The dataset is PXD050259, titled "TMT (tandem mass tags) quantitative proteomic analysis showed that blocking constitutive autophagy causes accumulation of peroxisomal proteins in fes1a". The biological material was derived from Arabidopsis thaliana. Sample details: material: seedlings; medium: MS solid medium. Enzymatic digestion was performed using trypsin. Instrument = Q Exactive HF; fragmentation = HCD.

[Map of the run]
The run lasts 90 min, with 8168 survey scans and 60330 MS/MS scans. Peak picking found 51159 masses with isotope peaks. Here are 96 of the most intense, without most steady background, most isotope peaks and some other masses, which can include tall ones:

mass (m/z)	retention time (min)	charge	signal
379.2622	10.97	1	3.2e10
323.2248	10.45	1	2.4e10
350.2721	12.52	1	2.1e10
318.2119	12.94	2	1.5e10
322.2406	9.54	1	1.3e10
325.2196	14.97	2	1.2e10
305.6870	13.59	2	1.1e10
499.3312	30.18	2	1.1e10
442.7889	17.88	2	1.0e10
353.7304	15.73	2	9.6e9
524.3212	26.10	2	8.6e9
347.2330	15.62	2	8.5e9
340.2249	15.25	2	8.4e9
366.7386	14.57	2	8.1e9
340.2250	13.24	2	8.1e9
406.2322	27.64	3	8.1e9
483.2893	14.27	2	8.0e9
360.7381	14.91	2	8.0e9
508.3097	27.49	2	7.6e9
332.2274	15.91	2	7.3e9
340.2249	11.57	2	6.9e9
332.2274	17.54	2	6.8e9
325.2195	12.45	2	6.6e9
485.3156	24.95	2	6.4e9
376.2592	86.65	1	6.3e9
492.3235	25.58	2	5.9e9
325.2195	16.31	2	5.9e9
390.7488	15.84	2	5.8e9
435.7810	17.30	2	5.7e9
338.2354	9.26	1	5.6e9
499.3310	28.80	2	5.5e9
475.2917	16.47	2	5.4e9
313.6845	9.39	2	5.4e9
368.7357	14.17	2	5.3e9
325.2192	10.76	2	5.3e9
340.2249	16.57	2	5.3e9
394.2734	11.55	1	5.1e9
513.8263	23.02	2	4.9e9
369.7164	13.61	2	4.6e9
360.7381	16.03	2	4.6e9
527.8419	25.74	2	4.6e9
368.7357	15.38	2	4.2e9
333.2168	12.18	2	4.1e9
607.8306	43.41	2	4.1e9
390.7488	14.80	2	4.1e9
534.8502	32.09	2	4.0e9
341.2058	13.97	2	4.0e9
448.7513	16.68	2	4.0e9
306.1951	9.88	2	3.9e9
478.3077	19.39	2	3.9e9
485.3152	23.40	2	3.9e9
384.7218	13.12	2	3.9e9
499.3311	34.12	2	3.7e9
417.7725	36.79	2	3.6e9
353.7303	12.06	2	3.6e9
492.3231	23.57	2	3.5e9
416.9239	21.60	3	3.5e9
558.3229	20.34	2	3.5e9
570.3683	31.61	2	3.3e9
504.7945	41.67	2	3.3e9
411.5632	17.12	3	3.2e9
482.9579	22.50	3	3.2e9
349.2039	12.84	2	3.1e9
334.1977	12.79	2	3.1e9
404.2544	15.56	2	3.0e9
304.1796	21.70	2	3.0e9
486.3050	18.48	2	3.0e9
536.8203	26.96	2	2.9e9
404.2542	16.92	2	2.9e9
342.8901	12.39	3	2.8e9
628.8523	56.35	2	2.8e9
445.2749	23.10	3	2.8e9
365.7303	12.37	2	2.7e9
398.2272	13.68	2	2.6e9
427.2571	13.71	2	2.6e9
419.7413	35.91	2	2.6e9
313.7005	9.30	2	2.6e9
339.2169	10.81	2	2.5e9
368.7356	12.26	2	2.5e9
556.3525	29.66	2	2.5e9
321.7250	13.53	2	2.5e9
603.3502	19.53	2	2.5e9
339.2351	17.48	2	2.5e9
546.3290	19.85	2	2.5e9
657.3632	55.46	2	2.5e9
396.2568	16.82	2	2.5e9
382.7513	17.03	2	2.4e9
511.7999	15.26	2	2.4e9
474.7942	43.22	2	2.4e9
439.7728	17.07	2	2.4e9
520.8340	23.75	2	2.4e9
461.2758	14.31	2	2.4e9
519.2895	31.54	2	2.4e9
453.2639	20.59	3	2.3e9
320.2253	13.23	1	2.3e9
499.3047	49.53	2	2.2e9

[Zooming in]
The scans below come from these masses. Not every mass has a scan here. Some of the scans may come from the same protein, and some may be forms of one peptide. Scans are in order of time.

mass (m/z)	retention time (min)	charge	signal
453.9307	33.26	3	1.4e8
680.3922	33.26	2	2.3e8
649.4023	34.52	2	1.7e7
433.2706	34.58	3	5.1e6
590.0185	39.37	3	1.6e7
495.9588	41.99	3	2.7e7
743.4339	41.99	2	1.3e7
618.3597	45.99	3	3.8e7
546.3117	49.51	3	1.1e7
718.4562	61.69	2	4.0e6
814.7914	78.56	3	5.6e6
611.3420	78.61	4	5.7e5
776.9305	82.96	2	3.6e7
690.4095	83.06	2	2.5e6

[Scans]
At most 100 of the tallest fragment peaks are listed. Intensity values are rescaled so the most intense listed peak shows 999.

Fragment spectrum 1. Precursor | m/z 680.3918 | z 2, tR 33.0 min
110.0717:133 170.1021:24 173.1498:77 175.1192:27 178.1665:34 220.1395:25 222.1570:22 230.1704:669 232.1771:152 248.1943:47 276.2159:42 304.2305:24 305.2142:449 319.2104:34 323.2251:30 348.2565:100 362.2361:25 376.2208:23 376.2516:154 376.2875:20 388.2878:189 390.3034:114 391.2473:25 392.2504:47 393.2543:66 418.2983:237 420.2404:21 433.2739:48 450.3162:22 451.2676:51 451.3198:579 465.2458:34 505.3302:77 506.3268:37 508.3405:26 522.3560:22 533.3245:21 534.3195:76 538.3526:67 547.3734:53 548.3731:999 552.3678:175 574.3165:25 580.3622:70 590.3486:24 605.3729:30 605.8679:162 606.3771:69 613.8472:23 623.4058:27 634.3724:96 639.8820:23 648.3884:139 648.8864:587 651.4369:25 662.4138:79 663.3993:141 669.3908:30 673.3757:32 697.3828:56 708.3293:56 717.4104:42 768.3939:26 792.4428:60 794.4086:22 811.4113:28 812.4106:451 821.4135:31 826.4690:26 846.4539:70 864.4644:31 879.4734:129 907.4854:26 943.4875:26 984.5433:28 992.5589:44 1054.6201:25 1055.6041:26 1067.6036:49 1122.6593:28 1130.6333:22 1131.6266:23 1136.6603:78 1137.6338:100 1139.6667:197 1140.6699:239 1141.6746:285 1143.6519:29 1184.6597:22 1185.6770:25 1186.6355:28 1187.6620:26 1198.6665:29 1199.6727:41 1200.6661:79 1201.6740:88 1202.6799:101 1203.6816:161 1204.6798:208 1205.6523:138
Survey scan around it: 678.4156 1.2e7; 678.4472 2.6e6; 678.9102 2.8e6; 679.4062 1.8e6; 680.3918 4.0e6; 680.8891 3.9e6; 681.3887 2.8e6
Matched peaks: 451.3198 is y1 +K[TMTpro] | 548.3731 is y2 +P | 663.3993 is y3 +D | 826.4690 is y4 +Y | 376.2516 is b1 +[TMTpro]-A | 433.2739 is b2 +G | 534.3195 is b3 +T | 697.3828 is b4 +Y | 812.4106 is b5 +D | 348.2565 is a1 | 506.3268 is a3 | 669.3908 is a4 | 305.2142 is whole tag
Plausible peptides:
  [TMTpro]-AGTYDPK[TMTpro] - secure, 99%

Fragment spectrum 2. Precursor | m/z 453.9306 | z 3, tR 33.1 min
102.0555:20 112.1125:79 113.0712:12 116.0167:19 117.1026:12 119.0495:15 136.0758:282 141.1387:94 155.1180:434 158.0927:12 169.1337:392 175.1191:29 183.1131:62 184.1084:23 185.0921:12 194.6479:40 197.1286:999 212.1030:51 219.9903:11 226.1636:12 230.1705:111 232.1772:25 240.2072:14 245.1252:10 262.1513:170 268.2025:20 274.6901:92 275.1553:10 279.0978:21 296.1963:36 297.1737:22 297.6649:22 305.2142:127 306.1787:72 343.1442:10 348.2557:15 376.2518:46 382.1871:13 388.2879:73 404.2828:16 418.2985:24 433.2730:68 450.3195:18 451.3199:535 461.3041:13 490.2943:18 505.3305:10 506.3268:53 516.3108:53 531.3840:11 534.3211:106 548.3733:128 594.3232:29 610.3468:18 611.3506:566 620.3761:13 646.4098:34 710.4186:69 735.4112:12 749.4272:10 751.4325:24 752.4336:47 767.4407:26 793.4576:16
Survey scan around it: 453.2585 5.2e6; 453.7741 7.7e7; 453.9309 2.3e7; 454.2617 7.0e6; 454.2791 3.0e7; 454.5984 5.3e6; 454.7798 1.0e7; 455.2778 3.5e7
Same neutral mass as scan 1, at another charge and at about the same time. Recurring here: scan 1's b1, b2, b3, y1 and y2.
Matched peaks: 451.3199 is y1 +K[TMTpro] | 226.1636 is y1²⁺ | 548.3733 is y2 +P | 274.6901 is y2²⁺ | 376.2518 is b1 +[TMTpro]-A | 433.2730 is b2 +G | 534.3211 is b3 +T | 516.3108 is b3-H2O | 348.2557 is a1 | 506.3268 is a3 | 136.0758 is Y immonium | 305.2142 is whole tag
Plausible peptides:
  [TMTpro]-AGTYDPK[TMTpro] - probable, 90%

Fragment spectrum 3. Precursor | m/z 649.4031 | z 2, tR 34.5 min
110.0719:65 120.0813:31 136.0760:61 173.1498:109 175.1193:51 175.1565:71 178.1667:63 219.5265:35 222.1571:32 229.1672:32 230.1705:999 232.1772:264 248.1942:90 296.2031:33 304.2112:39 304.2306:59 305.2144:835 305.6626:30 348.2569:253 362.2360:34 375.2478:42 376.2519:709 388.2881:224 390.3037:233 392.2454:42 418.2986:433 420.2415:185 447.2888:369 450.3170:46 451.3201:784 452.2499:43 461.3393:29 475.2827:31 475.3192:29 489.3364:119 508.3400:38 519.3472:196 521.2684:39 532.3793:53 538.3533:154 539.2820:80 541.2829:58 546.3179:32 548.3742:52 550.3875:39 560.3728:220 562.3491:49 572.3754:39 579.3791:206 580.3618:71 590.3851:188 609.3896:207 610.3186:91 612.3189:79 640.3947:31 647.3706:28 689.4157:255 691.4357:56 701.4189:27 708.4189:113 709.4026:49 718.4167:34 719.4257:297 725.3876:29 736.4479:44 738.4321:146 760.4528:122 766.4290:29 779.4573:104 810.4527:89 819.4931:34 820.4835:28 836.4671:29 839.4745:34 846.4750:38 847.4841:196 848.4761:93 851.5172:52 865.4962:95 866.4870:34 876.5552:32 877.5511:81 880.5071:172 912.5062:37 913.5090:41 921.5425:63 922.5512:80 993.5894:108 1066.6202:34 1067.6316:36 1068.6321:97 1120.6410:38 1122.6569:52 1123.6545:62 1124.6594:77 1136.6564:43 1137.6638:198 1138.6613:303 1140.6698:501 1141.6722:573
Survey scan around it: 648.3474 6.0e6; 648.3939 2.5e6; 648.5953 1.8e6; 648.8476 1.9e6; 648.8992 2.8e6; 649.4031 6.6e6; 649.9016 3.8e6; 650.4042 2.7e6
Matched peaks: 451.3201 is y1 +K[TMTpro] | 538.3533 is y2 +S | 609.3896 is y3 +A | 738.4321 is y4 +E | 851.5172 is y5 +I | 922.5512 is y6 +A | 376.2519 is b1 +[TMTpro]-A | 447.2888 is b2 +A | 560.3728 is b3 +I | 689.4157 is b4 +E | 760.4528 is b5 +A | 847.4841 is b6 +S | 348.2569 is a1 | 532.3793 is a3 | 819.4931 is a6 | 640.3947 is precursor-H2O²⁺ | 305.2144 is whole tag
Plausible peptides:
  [TMTpro]-AAIEASK[TMTpro] - secure, 99%

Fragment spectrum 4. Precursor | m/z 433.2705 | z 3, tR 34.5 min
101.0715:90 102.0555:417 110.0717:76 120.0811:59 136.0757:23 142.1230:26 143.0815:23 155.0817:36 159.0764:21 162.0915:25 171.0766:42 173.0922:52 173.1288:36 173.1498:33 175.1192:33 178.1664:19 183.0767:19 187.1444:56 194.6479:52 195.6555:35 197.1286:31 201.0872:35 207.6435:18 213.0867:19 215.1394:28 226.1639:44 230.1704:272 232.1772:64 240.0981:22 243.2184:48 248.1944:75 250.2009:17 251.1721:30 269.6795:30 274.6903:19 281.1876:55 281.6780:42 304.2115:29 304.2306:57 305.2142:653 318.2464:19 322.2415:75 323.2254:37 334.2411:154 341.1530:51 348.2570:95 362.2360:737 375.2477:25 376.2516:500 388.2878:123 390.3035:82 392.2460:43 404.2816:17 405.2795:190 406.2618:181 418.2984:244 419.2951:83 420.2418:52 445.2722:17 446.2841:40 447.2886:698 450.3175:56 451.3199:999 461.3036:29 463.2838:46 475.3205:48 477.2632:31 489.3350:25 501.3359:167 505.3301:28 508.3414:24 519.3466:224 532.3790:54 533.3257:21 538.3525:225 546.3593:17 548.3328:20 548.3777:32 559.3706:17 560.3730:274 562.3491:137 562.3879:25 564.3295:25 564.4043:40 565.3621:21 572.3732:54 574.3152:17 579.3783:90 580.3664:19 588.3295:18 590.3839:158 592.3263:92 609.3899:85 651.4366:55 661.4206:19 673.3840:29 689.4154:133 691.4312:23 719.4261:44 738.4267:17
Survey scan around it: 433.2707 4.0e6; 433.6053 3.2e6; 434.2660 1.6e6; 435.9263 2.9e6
Same neutral mass as scan 3, in a different charge state and at about the same time. Shared peaks include that scan's b1, b2, b3, b4, y1, y2, y3 and y4.
Matched peaks: 451.3199 is y1 +K[TMTpro] | 226.1639 is y1²⁺ | 538.3525 is y2 +S | 269.6795 is y2²⁺ | 609.3899 is y3 +A | 738.4267 is y4 +E | 376.2516 is b1 +[TMTpro]-A | 447.2886 is b2 +A | 560.3730 is b3 +I | 689.4154 is b4 +E | 348.2570 is a1 | 419.2951 is a2 | 532.3790 is a3 | 661.4206 is a4 | 102.0555 is E immonium | 305.2142 is whole tag
Plausible peptides:
  [TMTpro]-AAIEASK[TMTpro] - probable, 90%

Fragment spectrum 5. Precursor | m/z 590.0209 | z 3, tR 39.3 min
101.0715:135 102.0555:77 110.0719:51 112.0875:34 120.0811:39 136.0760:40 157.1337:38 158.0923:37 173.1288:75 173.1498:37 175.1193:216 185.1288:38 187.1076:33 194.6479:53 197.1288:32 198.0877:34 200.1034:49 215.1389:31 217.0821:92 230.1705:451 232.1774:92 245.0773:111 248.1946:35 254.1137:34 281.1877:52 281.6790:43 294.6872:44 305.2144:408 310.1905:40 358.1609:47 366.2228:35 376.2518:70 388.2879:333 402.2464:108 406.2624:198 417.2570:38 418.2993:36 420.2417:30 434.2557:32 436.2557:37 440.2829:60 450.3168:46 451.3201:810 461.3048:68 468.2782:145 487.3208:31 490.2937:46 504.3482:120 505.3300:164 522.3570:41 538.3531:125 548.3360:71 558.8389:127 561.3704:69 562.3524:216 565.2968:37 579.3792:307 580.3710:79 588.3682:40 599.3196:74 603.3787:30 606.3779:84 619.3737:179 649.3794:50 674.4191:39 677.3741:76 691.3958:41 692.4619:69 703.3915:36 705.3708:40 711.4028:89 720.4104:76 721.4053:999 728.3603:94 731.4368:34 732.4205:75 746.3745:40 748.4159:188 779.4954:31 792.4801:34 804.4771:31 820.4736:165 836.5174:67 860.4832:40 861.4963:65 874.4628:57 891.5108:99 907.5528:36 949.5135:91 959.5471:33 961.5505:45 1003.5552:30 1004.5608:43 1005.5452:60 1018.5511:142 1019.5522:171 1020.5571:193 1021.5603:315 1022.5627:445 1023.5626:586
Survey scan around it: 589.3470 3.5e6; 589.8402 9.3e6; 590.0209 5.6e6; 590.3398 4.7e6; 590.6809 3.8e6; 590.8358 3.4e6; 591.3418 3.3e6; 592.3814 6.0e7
Matched peaks: 451.3201 is y1 +K[TMTpro] | 579.3792 is y2 +Q | 692.4619 is y3 +I | 779.4954 is y4 +S | 836.5174 is y5 +G | 907.5528 is y6 +A | 504.3482 is b2 +AK[TMTpro] | 619.3737 is b3 +D | 310.1905 is b3²⁺ | 748.4159 is b4 +E | 861.4963 is b5 +L | 561.3704 is y2-H2O | 562.3524 is y2-NH3 | 281.6790 is y2-NH3²⁺ | 487.3208 is b2-NH3 | 101.0715 is Q immonium | 102.0555 is E immonium | 305.2144 is whole tag
Plausible peptides:
  AK[TMTpro]DELAGSIQK[TMTpro] - secure, 99%

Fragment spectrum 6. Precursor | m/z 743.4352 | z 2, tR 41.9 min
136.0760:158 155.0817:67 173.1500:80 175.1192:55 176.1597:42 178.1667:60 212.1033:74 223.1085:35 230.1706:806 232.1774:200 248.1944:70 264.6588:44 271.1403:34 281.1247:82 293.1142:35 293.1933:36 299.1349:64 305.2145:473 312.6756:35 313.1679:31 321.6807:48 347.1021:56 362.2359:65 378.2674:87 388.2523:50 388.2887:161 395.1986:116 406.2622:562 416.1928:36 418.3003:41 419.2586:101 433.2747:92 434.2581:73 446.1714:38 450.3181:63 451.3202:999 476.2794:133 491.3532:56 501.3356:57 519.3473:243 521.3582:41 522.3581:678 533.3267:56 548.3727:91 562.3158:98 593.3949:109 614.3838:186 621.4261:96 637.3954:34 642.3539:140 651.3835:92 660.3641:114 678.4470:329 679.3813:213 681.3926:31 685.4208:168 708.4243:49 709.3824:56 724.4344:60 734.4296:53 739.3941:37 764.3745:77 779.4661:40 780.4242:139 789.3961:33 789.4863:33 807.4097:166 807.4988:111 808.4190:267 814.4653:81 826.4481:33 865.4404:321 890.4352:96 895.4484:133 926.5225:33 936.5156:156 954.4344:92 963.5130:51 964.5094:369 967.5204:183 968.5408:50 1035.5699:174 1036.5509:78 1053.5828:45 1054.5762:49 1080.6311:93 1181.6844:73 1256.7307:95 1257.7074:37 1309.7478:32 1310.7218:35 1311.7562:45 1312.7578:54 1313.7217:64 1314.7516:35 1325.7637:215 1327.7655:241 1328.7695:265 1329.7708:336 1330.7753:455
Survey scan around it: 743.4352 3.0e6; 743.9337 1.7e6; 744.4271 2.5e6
Matched peaks: 451.3202 is y1 +K[TMTpro] | 522.3581 is y2 +A | 621.4261 is y3 +V | 678.4470 is y4 +G | 967.5204 is y6 +C[Carbamidomethyl]E | 406.2622 is b1 +[TMTpro]-T | 519.3473 is b2 +L | 679.3813 is b3 +C[Carbamidomethyl] | 808.4190 is b4 +E | 865.4404 is b5 +G | 964.5094 is b6 +V | 789.4863 is y5-H2O | 501.3356 is b2-H2O | 378.2674 is a1 | 491.3532 is a2 | 651.3835 is a3 | 780.4242 is a4 | 936.5156 is a6 | 734.4296 is precursor-H2O²⁺ | 347.1021 is int. C[Carbamidomethyl]EG | 446.1714 is int. C[Carbamidomethyl]EGV | 305.2145 is whole tag
Plausible peptides:
  [TMTpro]-TLC[Carbamidomethyl]EGVAK[TMTpro] - secure, 99%

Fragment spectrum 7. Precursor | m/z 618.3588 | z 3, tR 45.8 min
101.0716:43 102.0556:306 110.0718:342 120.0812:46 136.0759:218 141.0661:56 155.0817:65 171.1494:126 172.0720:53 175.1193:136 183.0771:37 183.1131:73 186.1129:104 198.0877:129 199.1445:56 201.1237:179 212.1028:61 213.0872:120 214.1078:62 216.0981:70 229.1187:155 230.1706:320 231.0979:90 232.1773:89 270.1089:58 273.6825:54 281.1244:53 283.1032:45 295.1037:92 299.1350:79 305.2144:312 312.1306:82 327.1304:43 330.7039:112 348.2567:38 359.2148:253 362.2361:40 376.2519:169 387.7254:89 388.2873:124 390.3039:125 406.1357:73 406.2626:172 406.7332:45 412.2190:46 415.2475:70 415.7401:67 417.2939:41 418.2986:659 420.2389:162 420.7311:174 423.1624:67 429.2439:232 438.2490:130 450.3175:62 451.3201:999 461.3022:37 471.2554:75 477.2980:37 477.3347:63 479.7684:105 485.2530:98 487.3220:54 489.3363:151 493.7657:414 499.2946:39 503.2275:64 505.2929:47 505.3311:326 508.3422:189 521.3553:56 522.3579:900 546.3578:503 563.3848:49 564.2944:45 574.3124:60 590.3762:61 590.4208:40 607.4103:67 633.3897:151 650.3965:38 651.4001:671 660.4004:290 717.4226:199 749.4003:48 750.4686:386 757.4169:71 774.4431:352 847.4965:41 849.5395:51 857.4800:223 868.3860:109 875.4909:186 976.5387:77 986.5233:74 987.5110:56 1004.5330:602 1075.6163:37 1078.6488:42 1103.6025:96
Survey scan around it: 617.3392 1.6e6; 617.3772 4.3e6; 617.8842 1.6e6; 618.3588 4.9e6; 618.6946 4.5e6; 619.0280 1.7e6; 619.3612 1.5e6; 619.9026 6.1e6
Matched peaks: 451.3201 is y1 +K[TMTpro] | 522.3579 is y2 +A | 651.4001 is y3 +E | 750.4686 is y4 +V | 849.5395 is y5 +V | 418.2986 is b1 +[TMTpro]-I | 546.3578 is b2 +Q | 660.4004 is b3 +N | 717.4226 is b4 +G | 774.4431 is b5 +G | 875.4909 is b6 +T | 1004.5330 is b7 +E | 1103.6025 is b8 +V | 505.3311 is y2-NH3 | 633.3897 is y3-H2O | 757.4169 is b5-NH3 | 857.4800 is b6-H2O | 986.5233 is b7-H2O | 987.5110 is b7-NH3 | 390.3039 is a1 | 847.4965 is a6 | 976.5387 is a7 | 171.1494 is int. VV-CO | 172.0720 is int. NG | 198.0877 is int. GGT-H2O | 199.1445 is int. VV | 201.1237 is int. EV-CO | 213.0872 is int. TE-H2O | 216.0981 is int. GGT | 229.1187 is int. EV | 231.0979 is int. TE | 101.0716 is Q immonium | 102.0556 is E immonium | 305.2144 is whole tag
Plausible peptides:
  [TMTpro]-IQNGGTEVVEAK[TMTpro] - secure, 99%

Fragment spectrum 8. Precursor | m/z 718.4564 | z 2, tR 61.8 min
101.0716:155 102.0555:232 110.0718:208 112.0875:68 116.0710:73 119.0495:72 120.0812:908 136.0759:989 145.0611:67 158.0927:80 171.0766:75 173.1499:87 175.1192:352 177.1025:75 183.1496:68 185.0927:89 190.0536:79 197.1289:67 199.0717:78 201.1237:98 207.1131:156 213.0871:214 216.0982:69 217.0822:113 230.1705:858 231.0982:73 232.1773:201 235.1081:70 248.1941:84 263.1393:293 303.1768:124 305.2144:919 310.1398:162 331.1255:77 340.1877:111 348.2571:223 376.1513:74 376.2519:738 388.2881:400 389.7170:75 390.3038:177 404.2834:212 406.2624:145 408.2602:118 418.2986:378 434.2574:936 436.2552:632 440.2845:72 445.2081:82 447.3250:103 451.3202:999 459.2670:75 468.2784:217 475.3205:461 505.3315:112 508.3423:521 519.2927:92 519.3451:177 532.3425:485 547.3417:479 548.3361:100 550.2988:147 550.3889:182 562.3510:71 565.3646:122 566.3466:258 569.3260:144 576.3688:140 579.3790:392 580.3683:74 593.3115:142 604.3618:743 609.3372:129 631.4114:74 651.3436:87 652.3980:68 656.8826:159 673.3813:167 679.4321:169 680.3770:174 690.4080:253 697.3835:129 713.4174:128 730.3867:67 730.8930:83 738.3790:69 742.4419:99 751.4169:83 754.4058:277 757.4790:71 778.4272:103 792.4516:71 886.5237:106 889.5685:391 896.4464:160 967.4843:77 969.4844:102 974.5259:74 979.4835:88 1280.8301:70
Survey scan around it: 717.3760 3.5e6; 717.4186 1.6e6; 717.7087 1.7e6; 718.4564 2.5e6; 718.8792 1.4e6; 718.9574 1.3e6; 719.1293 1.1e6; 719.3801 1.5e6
Matched peaks: 451.3202 is y1 +K[TMTpro] | 550.3889 is y2 +V | 679.4321 is y3 +E | 889.5685 is y5 +PI | 434.2574 is b1 +[TMTpro]-E | 547.3417 is b2 +I | 757.4790 is b4 +PI | 886.5237 is b5 +E | 406.2624 is a1 | 519.3451 is a2 | 102.0555 is E immonium | 305.2144 is whole tag
Plausible peptides:
  [TMTpro]-EIPIEVK[TMTpro] - probable, 90%
Probable second peptide in the scan: [TMTpro]-MNTSTGAPPDYFDK[TMTpro] (3+, m/z 718.04): 550.2988 is b2 | 566.3466 is y2 | 651.3436 is b3 | 713.4174 is y3 | 738.3790 is b4 | 896.4464 is b6 | 967.4843 is b7

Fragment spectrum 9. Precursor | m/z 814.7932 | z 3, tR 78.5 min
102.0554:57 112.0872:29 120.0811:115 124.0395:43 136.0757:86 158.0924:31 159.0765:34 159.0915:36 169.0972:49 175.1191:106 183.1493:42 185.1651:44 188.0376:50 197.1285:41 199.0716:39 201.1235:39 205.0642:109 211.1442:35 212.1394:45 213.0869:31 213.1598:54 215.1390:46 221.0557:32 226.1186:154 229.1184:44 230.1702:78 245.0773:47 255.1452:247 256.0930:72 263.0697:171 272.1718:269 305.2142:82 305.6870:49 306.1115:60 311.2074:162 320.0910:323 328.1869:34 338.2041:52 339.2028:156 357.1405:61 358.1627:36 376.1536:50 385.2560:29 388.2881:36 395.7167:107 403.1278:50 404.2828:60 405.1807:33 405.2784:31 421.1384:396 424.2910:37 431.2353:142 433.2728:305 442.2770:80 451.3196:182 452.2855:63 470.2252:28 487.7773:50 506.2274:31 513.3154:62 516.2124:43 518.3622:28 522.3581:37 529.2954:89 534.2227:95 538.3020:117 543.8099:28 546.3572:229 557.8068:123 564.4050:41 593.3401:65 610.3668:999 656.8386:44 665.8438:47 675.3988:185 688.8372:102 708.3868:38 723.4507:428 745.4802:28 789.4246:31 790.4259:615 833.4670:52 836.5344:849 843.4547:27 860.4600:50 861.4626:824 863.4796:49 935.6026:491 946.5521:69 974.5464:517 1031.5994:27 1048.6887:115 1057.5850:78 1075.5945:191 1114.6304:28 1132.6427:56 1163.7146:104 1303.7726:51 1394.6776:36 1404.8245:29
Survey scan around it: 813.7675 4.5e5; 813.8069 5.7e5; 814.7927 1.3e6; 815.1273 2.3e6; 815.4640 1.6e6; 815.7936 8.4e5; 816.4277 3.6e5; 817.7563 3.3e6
Matched peaks: 175.1191 is y1 +R | 272.1718 is y2 +P | 385.2560 is y3 +I | 442.2770 is y4 +G | 513.3154 is y5 +A | 610.3668 is y6 +P | 305.6870 is y6²⁺ | 723.4507 is y7 +I | 836.5344 is y8 +I | 935.6026 is y9 +V | 1048.6887 is y10 +L | 1163.7146 is y11 +D | 433.2728 is b1 +[TMTpro]-Q | 546.3572 is b2 +L | 675.3988 is b3 +E | 790.4259 is b4 +D | 861.4626 is b5 +A | 974.5464 is b6 +L | 1075.5945 is b7 +T | 1394.6776 is b10 +GM[Oxidation]D | 158.0924 is y1-NH3 | 255.1452 is y2-NH3 | 593.3401 is y6-NH3 | 1303.7726 is y13-CH4SO | 1404.8245 is y14-CH4SO | 843.4547 is b5-H2O | 1057.5850 is b7-H2O | 405.2784 is a1 | 518.3622 is a2 | 833.4670 is a5 | 946.5521 is a6 | 159.0765 is int. TG | 169.0972 is int. PA | 183.1493 is int. IP-CO | 185.1651 is int. LV-CO | 197.1285 is int. LT-H2O | 201.1235 is int. DL-CO | 205.0642 is int. GM[Oxidation] | 211.1442 is int. IP | 213.1598 is int. LV | 215.1390 is int. LT | 226.1186 is int. PAG | 229.1184 is int. DL | 245.0773 is int. ED | 263.0697 is int. M[Oxidation]D | 306.1115 is int. TGM[Oxidation] | 320.0910 is int. GM[Oxidation]D | 328.1869 is int. DLV | 339.2028 is int. IPAG | 358.1627 is int. LED | 376.1536 is int. M[Oxidation]DL | 421.1384 is int. TGM[Oxidation]D | 102.0554 is E immonium | 112.0872 is R-NH3 immonium | 305.2142 is whole tag
Plausible peptides:
  [TMTpro]-QLEDALTGM[Oxidation]DLVIIPAGIPR - secure, 99%

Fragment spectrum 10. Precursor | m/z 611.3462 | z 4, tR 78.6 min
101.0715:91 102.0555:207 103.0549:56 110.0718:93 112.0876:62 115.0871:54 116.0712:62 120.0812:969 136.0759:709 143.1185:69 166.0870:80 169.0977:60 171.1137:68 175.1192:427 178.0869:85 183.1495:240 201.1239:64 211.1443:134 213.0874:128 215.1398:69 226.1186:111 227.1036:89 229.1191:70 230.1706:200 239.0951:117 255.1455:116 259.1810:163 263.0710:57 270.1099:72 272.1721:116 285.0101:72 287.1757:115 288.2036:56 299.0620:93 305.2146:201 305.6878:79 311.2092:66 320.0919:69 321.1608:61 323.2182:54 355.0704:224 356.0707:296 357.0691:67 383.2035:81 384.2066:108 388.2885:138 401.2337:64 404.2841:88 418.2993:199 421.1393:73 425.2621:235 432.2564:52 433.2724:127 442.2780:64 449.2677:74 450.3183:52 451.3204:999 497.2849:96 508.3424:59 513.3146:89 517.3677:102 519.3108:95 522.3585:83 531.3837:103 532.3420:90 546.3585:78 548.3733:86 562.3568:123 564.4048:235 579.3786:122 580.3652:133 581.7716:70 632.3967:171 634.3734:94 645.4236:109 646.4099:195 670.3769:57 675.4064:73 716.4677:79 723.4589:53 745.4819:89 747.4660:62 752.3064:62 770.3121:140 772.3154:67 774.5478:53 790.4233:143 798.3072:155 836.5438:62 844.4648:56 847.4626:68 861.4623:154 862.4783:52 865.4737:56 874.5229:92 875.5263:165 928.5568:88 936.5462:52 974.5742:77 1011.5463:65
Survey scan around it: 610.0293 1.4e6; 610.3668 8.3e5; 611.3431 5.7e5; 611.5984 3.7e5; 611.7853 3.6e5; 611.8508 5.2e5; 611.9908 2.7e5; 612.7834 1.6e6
The same neutral mass as scan 9, at another charge and at about the same time. The peaks in common include that scan's b5, y1, y2, y4, y5, y6²⁺, y7 and y8.
Matched peaks: 175.1192 is y1 +R | 272.1721 is y2 +P | 442.2780 is y4 +GI | 513.3146 is y5 +A | 305.6878 is y6²⁺ +P | 723.4589 is y7 +I | 836.5438 is y8 +I | 433.2724 is b1 +[TMTpro]-Q | 546.3585 is b2 +L | 675.4064 is b3 +E | 790.4233 is b4 +D | 861.4623 is b5 +A | 255.1455 is y2-NH3 | 101.0715 is Q immonium | 102.0555 is E immonium | 112.0876 is R-NH3 immonium | 305.2146 is whole tag
Plausible peptides:
  [TMTpro]-QLEDALTGM[Oxidation]DLVIIPAGIPR - probable, 90%

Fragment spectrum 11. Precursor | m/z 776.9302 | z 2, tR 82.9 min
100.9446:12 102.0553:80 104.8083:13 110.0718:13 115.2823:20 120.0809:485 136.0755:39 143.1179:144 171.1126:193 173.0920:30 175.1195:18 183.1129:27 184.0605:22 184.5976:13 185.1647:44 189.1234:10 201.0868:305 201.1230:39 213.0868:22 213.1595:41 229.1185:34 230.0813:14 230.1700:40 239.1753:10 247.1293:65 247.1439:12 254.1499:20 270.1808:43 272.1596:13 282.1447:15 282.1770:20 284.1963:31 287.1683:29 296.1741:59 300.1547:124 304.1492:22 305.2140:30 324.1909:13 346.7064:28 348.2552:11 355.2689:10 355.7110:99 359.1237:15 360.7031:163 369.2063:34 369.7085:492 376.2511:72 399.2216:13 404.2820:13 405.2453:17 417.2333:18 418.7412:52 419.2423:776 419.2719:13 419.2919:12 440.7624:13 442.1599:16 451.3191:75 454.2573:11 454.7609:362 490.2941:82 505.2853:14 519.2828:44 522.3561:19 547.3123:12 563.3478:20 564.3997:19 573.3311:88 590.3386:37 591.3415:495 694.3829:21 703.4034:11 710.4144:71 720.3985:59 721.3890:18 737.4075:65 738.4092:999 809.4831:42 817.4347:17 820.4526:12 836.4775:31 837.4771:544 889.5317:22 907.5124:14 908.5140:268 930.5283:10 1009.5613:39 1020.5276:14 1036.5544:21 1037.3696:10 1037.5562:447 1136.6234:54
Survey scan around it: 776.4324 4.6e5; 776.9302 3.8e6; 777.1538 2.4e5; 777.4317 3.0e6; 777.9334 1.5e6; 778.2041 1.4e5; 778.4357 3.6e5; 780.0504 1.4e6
Matched peaks: 247.1293 is y2 +LD | 304.1492 is y3 +G | 417.2333 is y4 +L | 376.2511 is b1 +[TMTpro]-A | 490.2941 is b2 +N | 591.3415 is b3 +T | 738.4092 is b4 +F | 837.4771 is b5 +V | 908.5140 is b6 +A | 1037.5562 is b7 +E | 1136.6234 is b8 +V | 229.1185 is y2-H2O | 399.2216 is y4-H2O | 573.3311 is b3-H2O | 720.3985 is b4-H2O | 721.3890 is b4-NH3 | 820.4526 is b5-NH3 | 1020.5276 is b7-NH3 | 348.2552 is a1 | 563.3478 is a3 | 710.4144 is a4 | 809.4831 is a5 | 1009.5613 is a7 | 143.1179 is int. VA-CO | 171.1126 is int. VA | 173.0920 is int. AE-CO | 185.1647 is int. VL-CO | 201.0868 is int. AE | 213.1595 is int. VL | 247.1439 is int. FV | 270.1808 is int. VLG | 282.1447 is int. VAE-H2O | 284.1963 is int. LGL | 300.1547 is int. VAE | 102.0553 is E immonium | 120.0809 is F immonium | 305.2140 is whole tag
Plausible peptides:
  [TMTpro]-ANTFVAEVLGLD - secure, 99%

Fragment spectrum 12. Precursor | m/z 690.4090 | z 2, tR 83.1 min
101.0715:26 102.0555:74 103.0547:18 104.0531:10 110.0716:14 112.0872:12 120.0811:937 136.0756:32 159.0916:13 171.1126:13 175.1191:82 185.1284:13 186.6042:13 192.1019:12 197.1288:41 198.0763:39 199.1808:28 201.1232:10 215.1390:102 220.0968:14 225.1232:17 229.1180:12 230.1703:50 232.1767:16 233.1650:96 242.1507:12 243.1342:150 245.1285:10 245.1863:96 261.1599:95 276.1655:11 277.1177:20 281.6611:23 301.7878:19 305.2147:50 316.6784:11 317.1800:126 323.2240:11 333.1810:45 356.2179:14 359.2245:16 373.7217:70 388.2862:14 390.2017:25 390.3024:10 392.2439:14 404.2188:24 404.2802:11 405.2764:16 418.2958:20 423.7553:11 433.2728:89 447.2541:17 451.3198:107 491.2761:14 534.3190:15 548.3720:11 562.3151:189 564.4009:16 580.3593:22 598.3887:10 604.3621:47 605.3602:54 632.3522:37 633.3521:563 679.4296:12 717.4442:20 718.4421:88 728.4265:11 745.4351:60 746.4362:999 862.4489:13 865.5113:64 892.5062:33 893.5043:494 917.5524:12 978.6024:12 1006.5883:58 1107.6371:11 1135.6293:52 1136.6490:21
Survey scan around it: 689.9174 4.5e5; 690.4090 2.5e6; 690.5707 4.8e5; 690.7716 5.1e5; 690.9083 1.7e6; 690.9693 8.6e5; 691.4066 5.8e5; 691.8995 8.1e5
Matched peaks: 245.1863 is y2 +LI | 433.2728 is b1 +[TMTpro]-Q | 562.3151 is b2 +E | 633.3521 is b3 +A | 746.4362 is b4 +L | 893.5043 is b5 +F | 1006.5883 is b6 +L | 1135.6293 is b7 +E | 356.2179 is y3-H2O | 728.4265 is b4-H2O | 405.2764 is a1 | 534.3190 is a2 | 605.3602 is a3 | 718.4421 is a4 | 865.5113 is a5 | 1107.6371 is a7 | 185.1284 is int. AL | 215.1390 is int. LE-CO | 225.1232 is int. LE-H2O | 233.1650 is int. LF-CO | 243.1342 is int. LE | 261.1599 is int. LF | 390.2017 is int. FLE | 101.0715 is Q immonium | 102.0555 is E immonium | 120.0811 is F immonium | 305.2147 is whole tag
Plausible peptides:
  [TMTpro]-QEALFLELI - favoured, 65%
  [TMTpro]-QEALFLELL - outside chance, 25%

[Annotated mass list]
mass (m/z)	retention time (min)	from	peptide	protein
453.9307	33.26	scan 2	[TMTpro]-AGTYDPK[TMTpro]	PMDH2
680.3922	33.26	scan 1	[TMTpro]-AGTYDPK[TMTpro]	PMDH2
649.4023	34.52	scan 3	[TMTpro]-AAIEASK[TMTpro]	PUX13 (or a close relative)
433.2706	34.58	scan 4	[TMTpro]-AAIEASK[TMTpro]	PUX13 (or a close relative)
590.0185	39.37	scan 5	AK[TMTpro]DELAGSIQK[TMTpro]	PMDH2
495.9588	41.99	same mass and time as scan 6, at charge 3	[TMTpro]-TLC[Carbamidomethyl]EGVAK[TMTpro]	PMDH2
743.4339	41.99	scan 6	[TMTpro]-TLC[Carbamidomethyl]EGVAK[TMTpro]	PMDH2
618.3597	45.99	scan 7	[TMTpro]-IQNGGTEVVEAK[TMTpro]	PMDH2 (or a close relative)
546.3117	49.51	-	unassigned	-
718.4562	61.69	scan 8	[TMTpro]-EIPIEVK[TMTpro]	PUX13
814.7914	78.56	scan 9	[TMTpro]-QLEDALTGM[Oxidation]DLVIIPAGIPR	PMDH2
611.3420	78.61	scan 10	[TMTpro]-QLEDALTGM[Oxidation]DLVIIPAGIPR	PMDH2
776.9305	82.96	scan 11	[TMTpro]-ANTFVAEVLGLD	PMDH2
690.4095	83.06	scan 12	[TMTpro]-QEALFLELI (I or L uncertain)	PUX13 (or a close relative)

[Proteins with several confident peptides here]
- Scans 1, 2, 5, 6, 7, 9, 10 and 11: 6 peptides of Malate dehydrogenase 2, peroxisomal (PMDH2, Q9ZP05). These scans cover residues 103-122, 141-148, 176-182, 195-206, 248-259 and 337-347 of its 354 residues. 1 of the peptides could also come from a close relative.
- Scans 3, 4, 8 and 12: 3 peptides of Plant UBX domain-containing protein 13 (PUX13, Q9C5G7). These scans cover residues 104-110, 187-193 and 517-525 of its 525 residues. 2 of the peptides could also come from a close relative.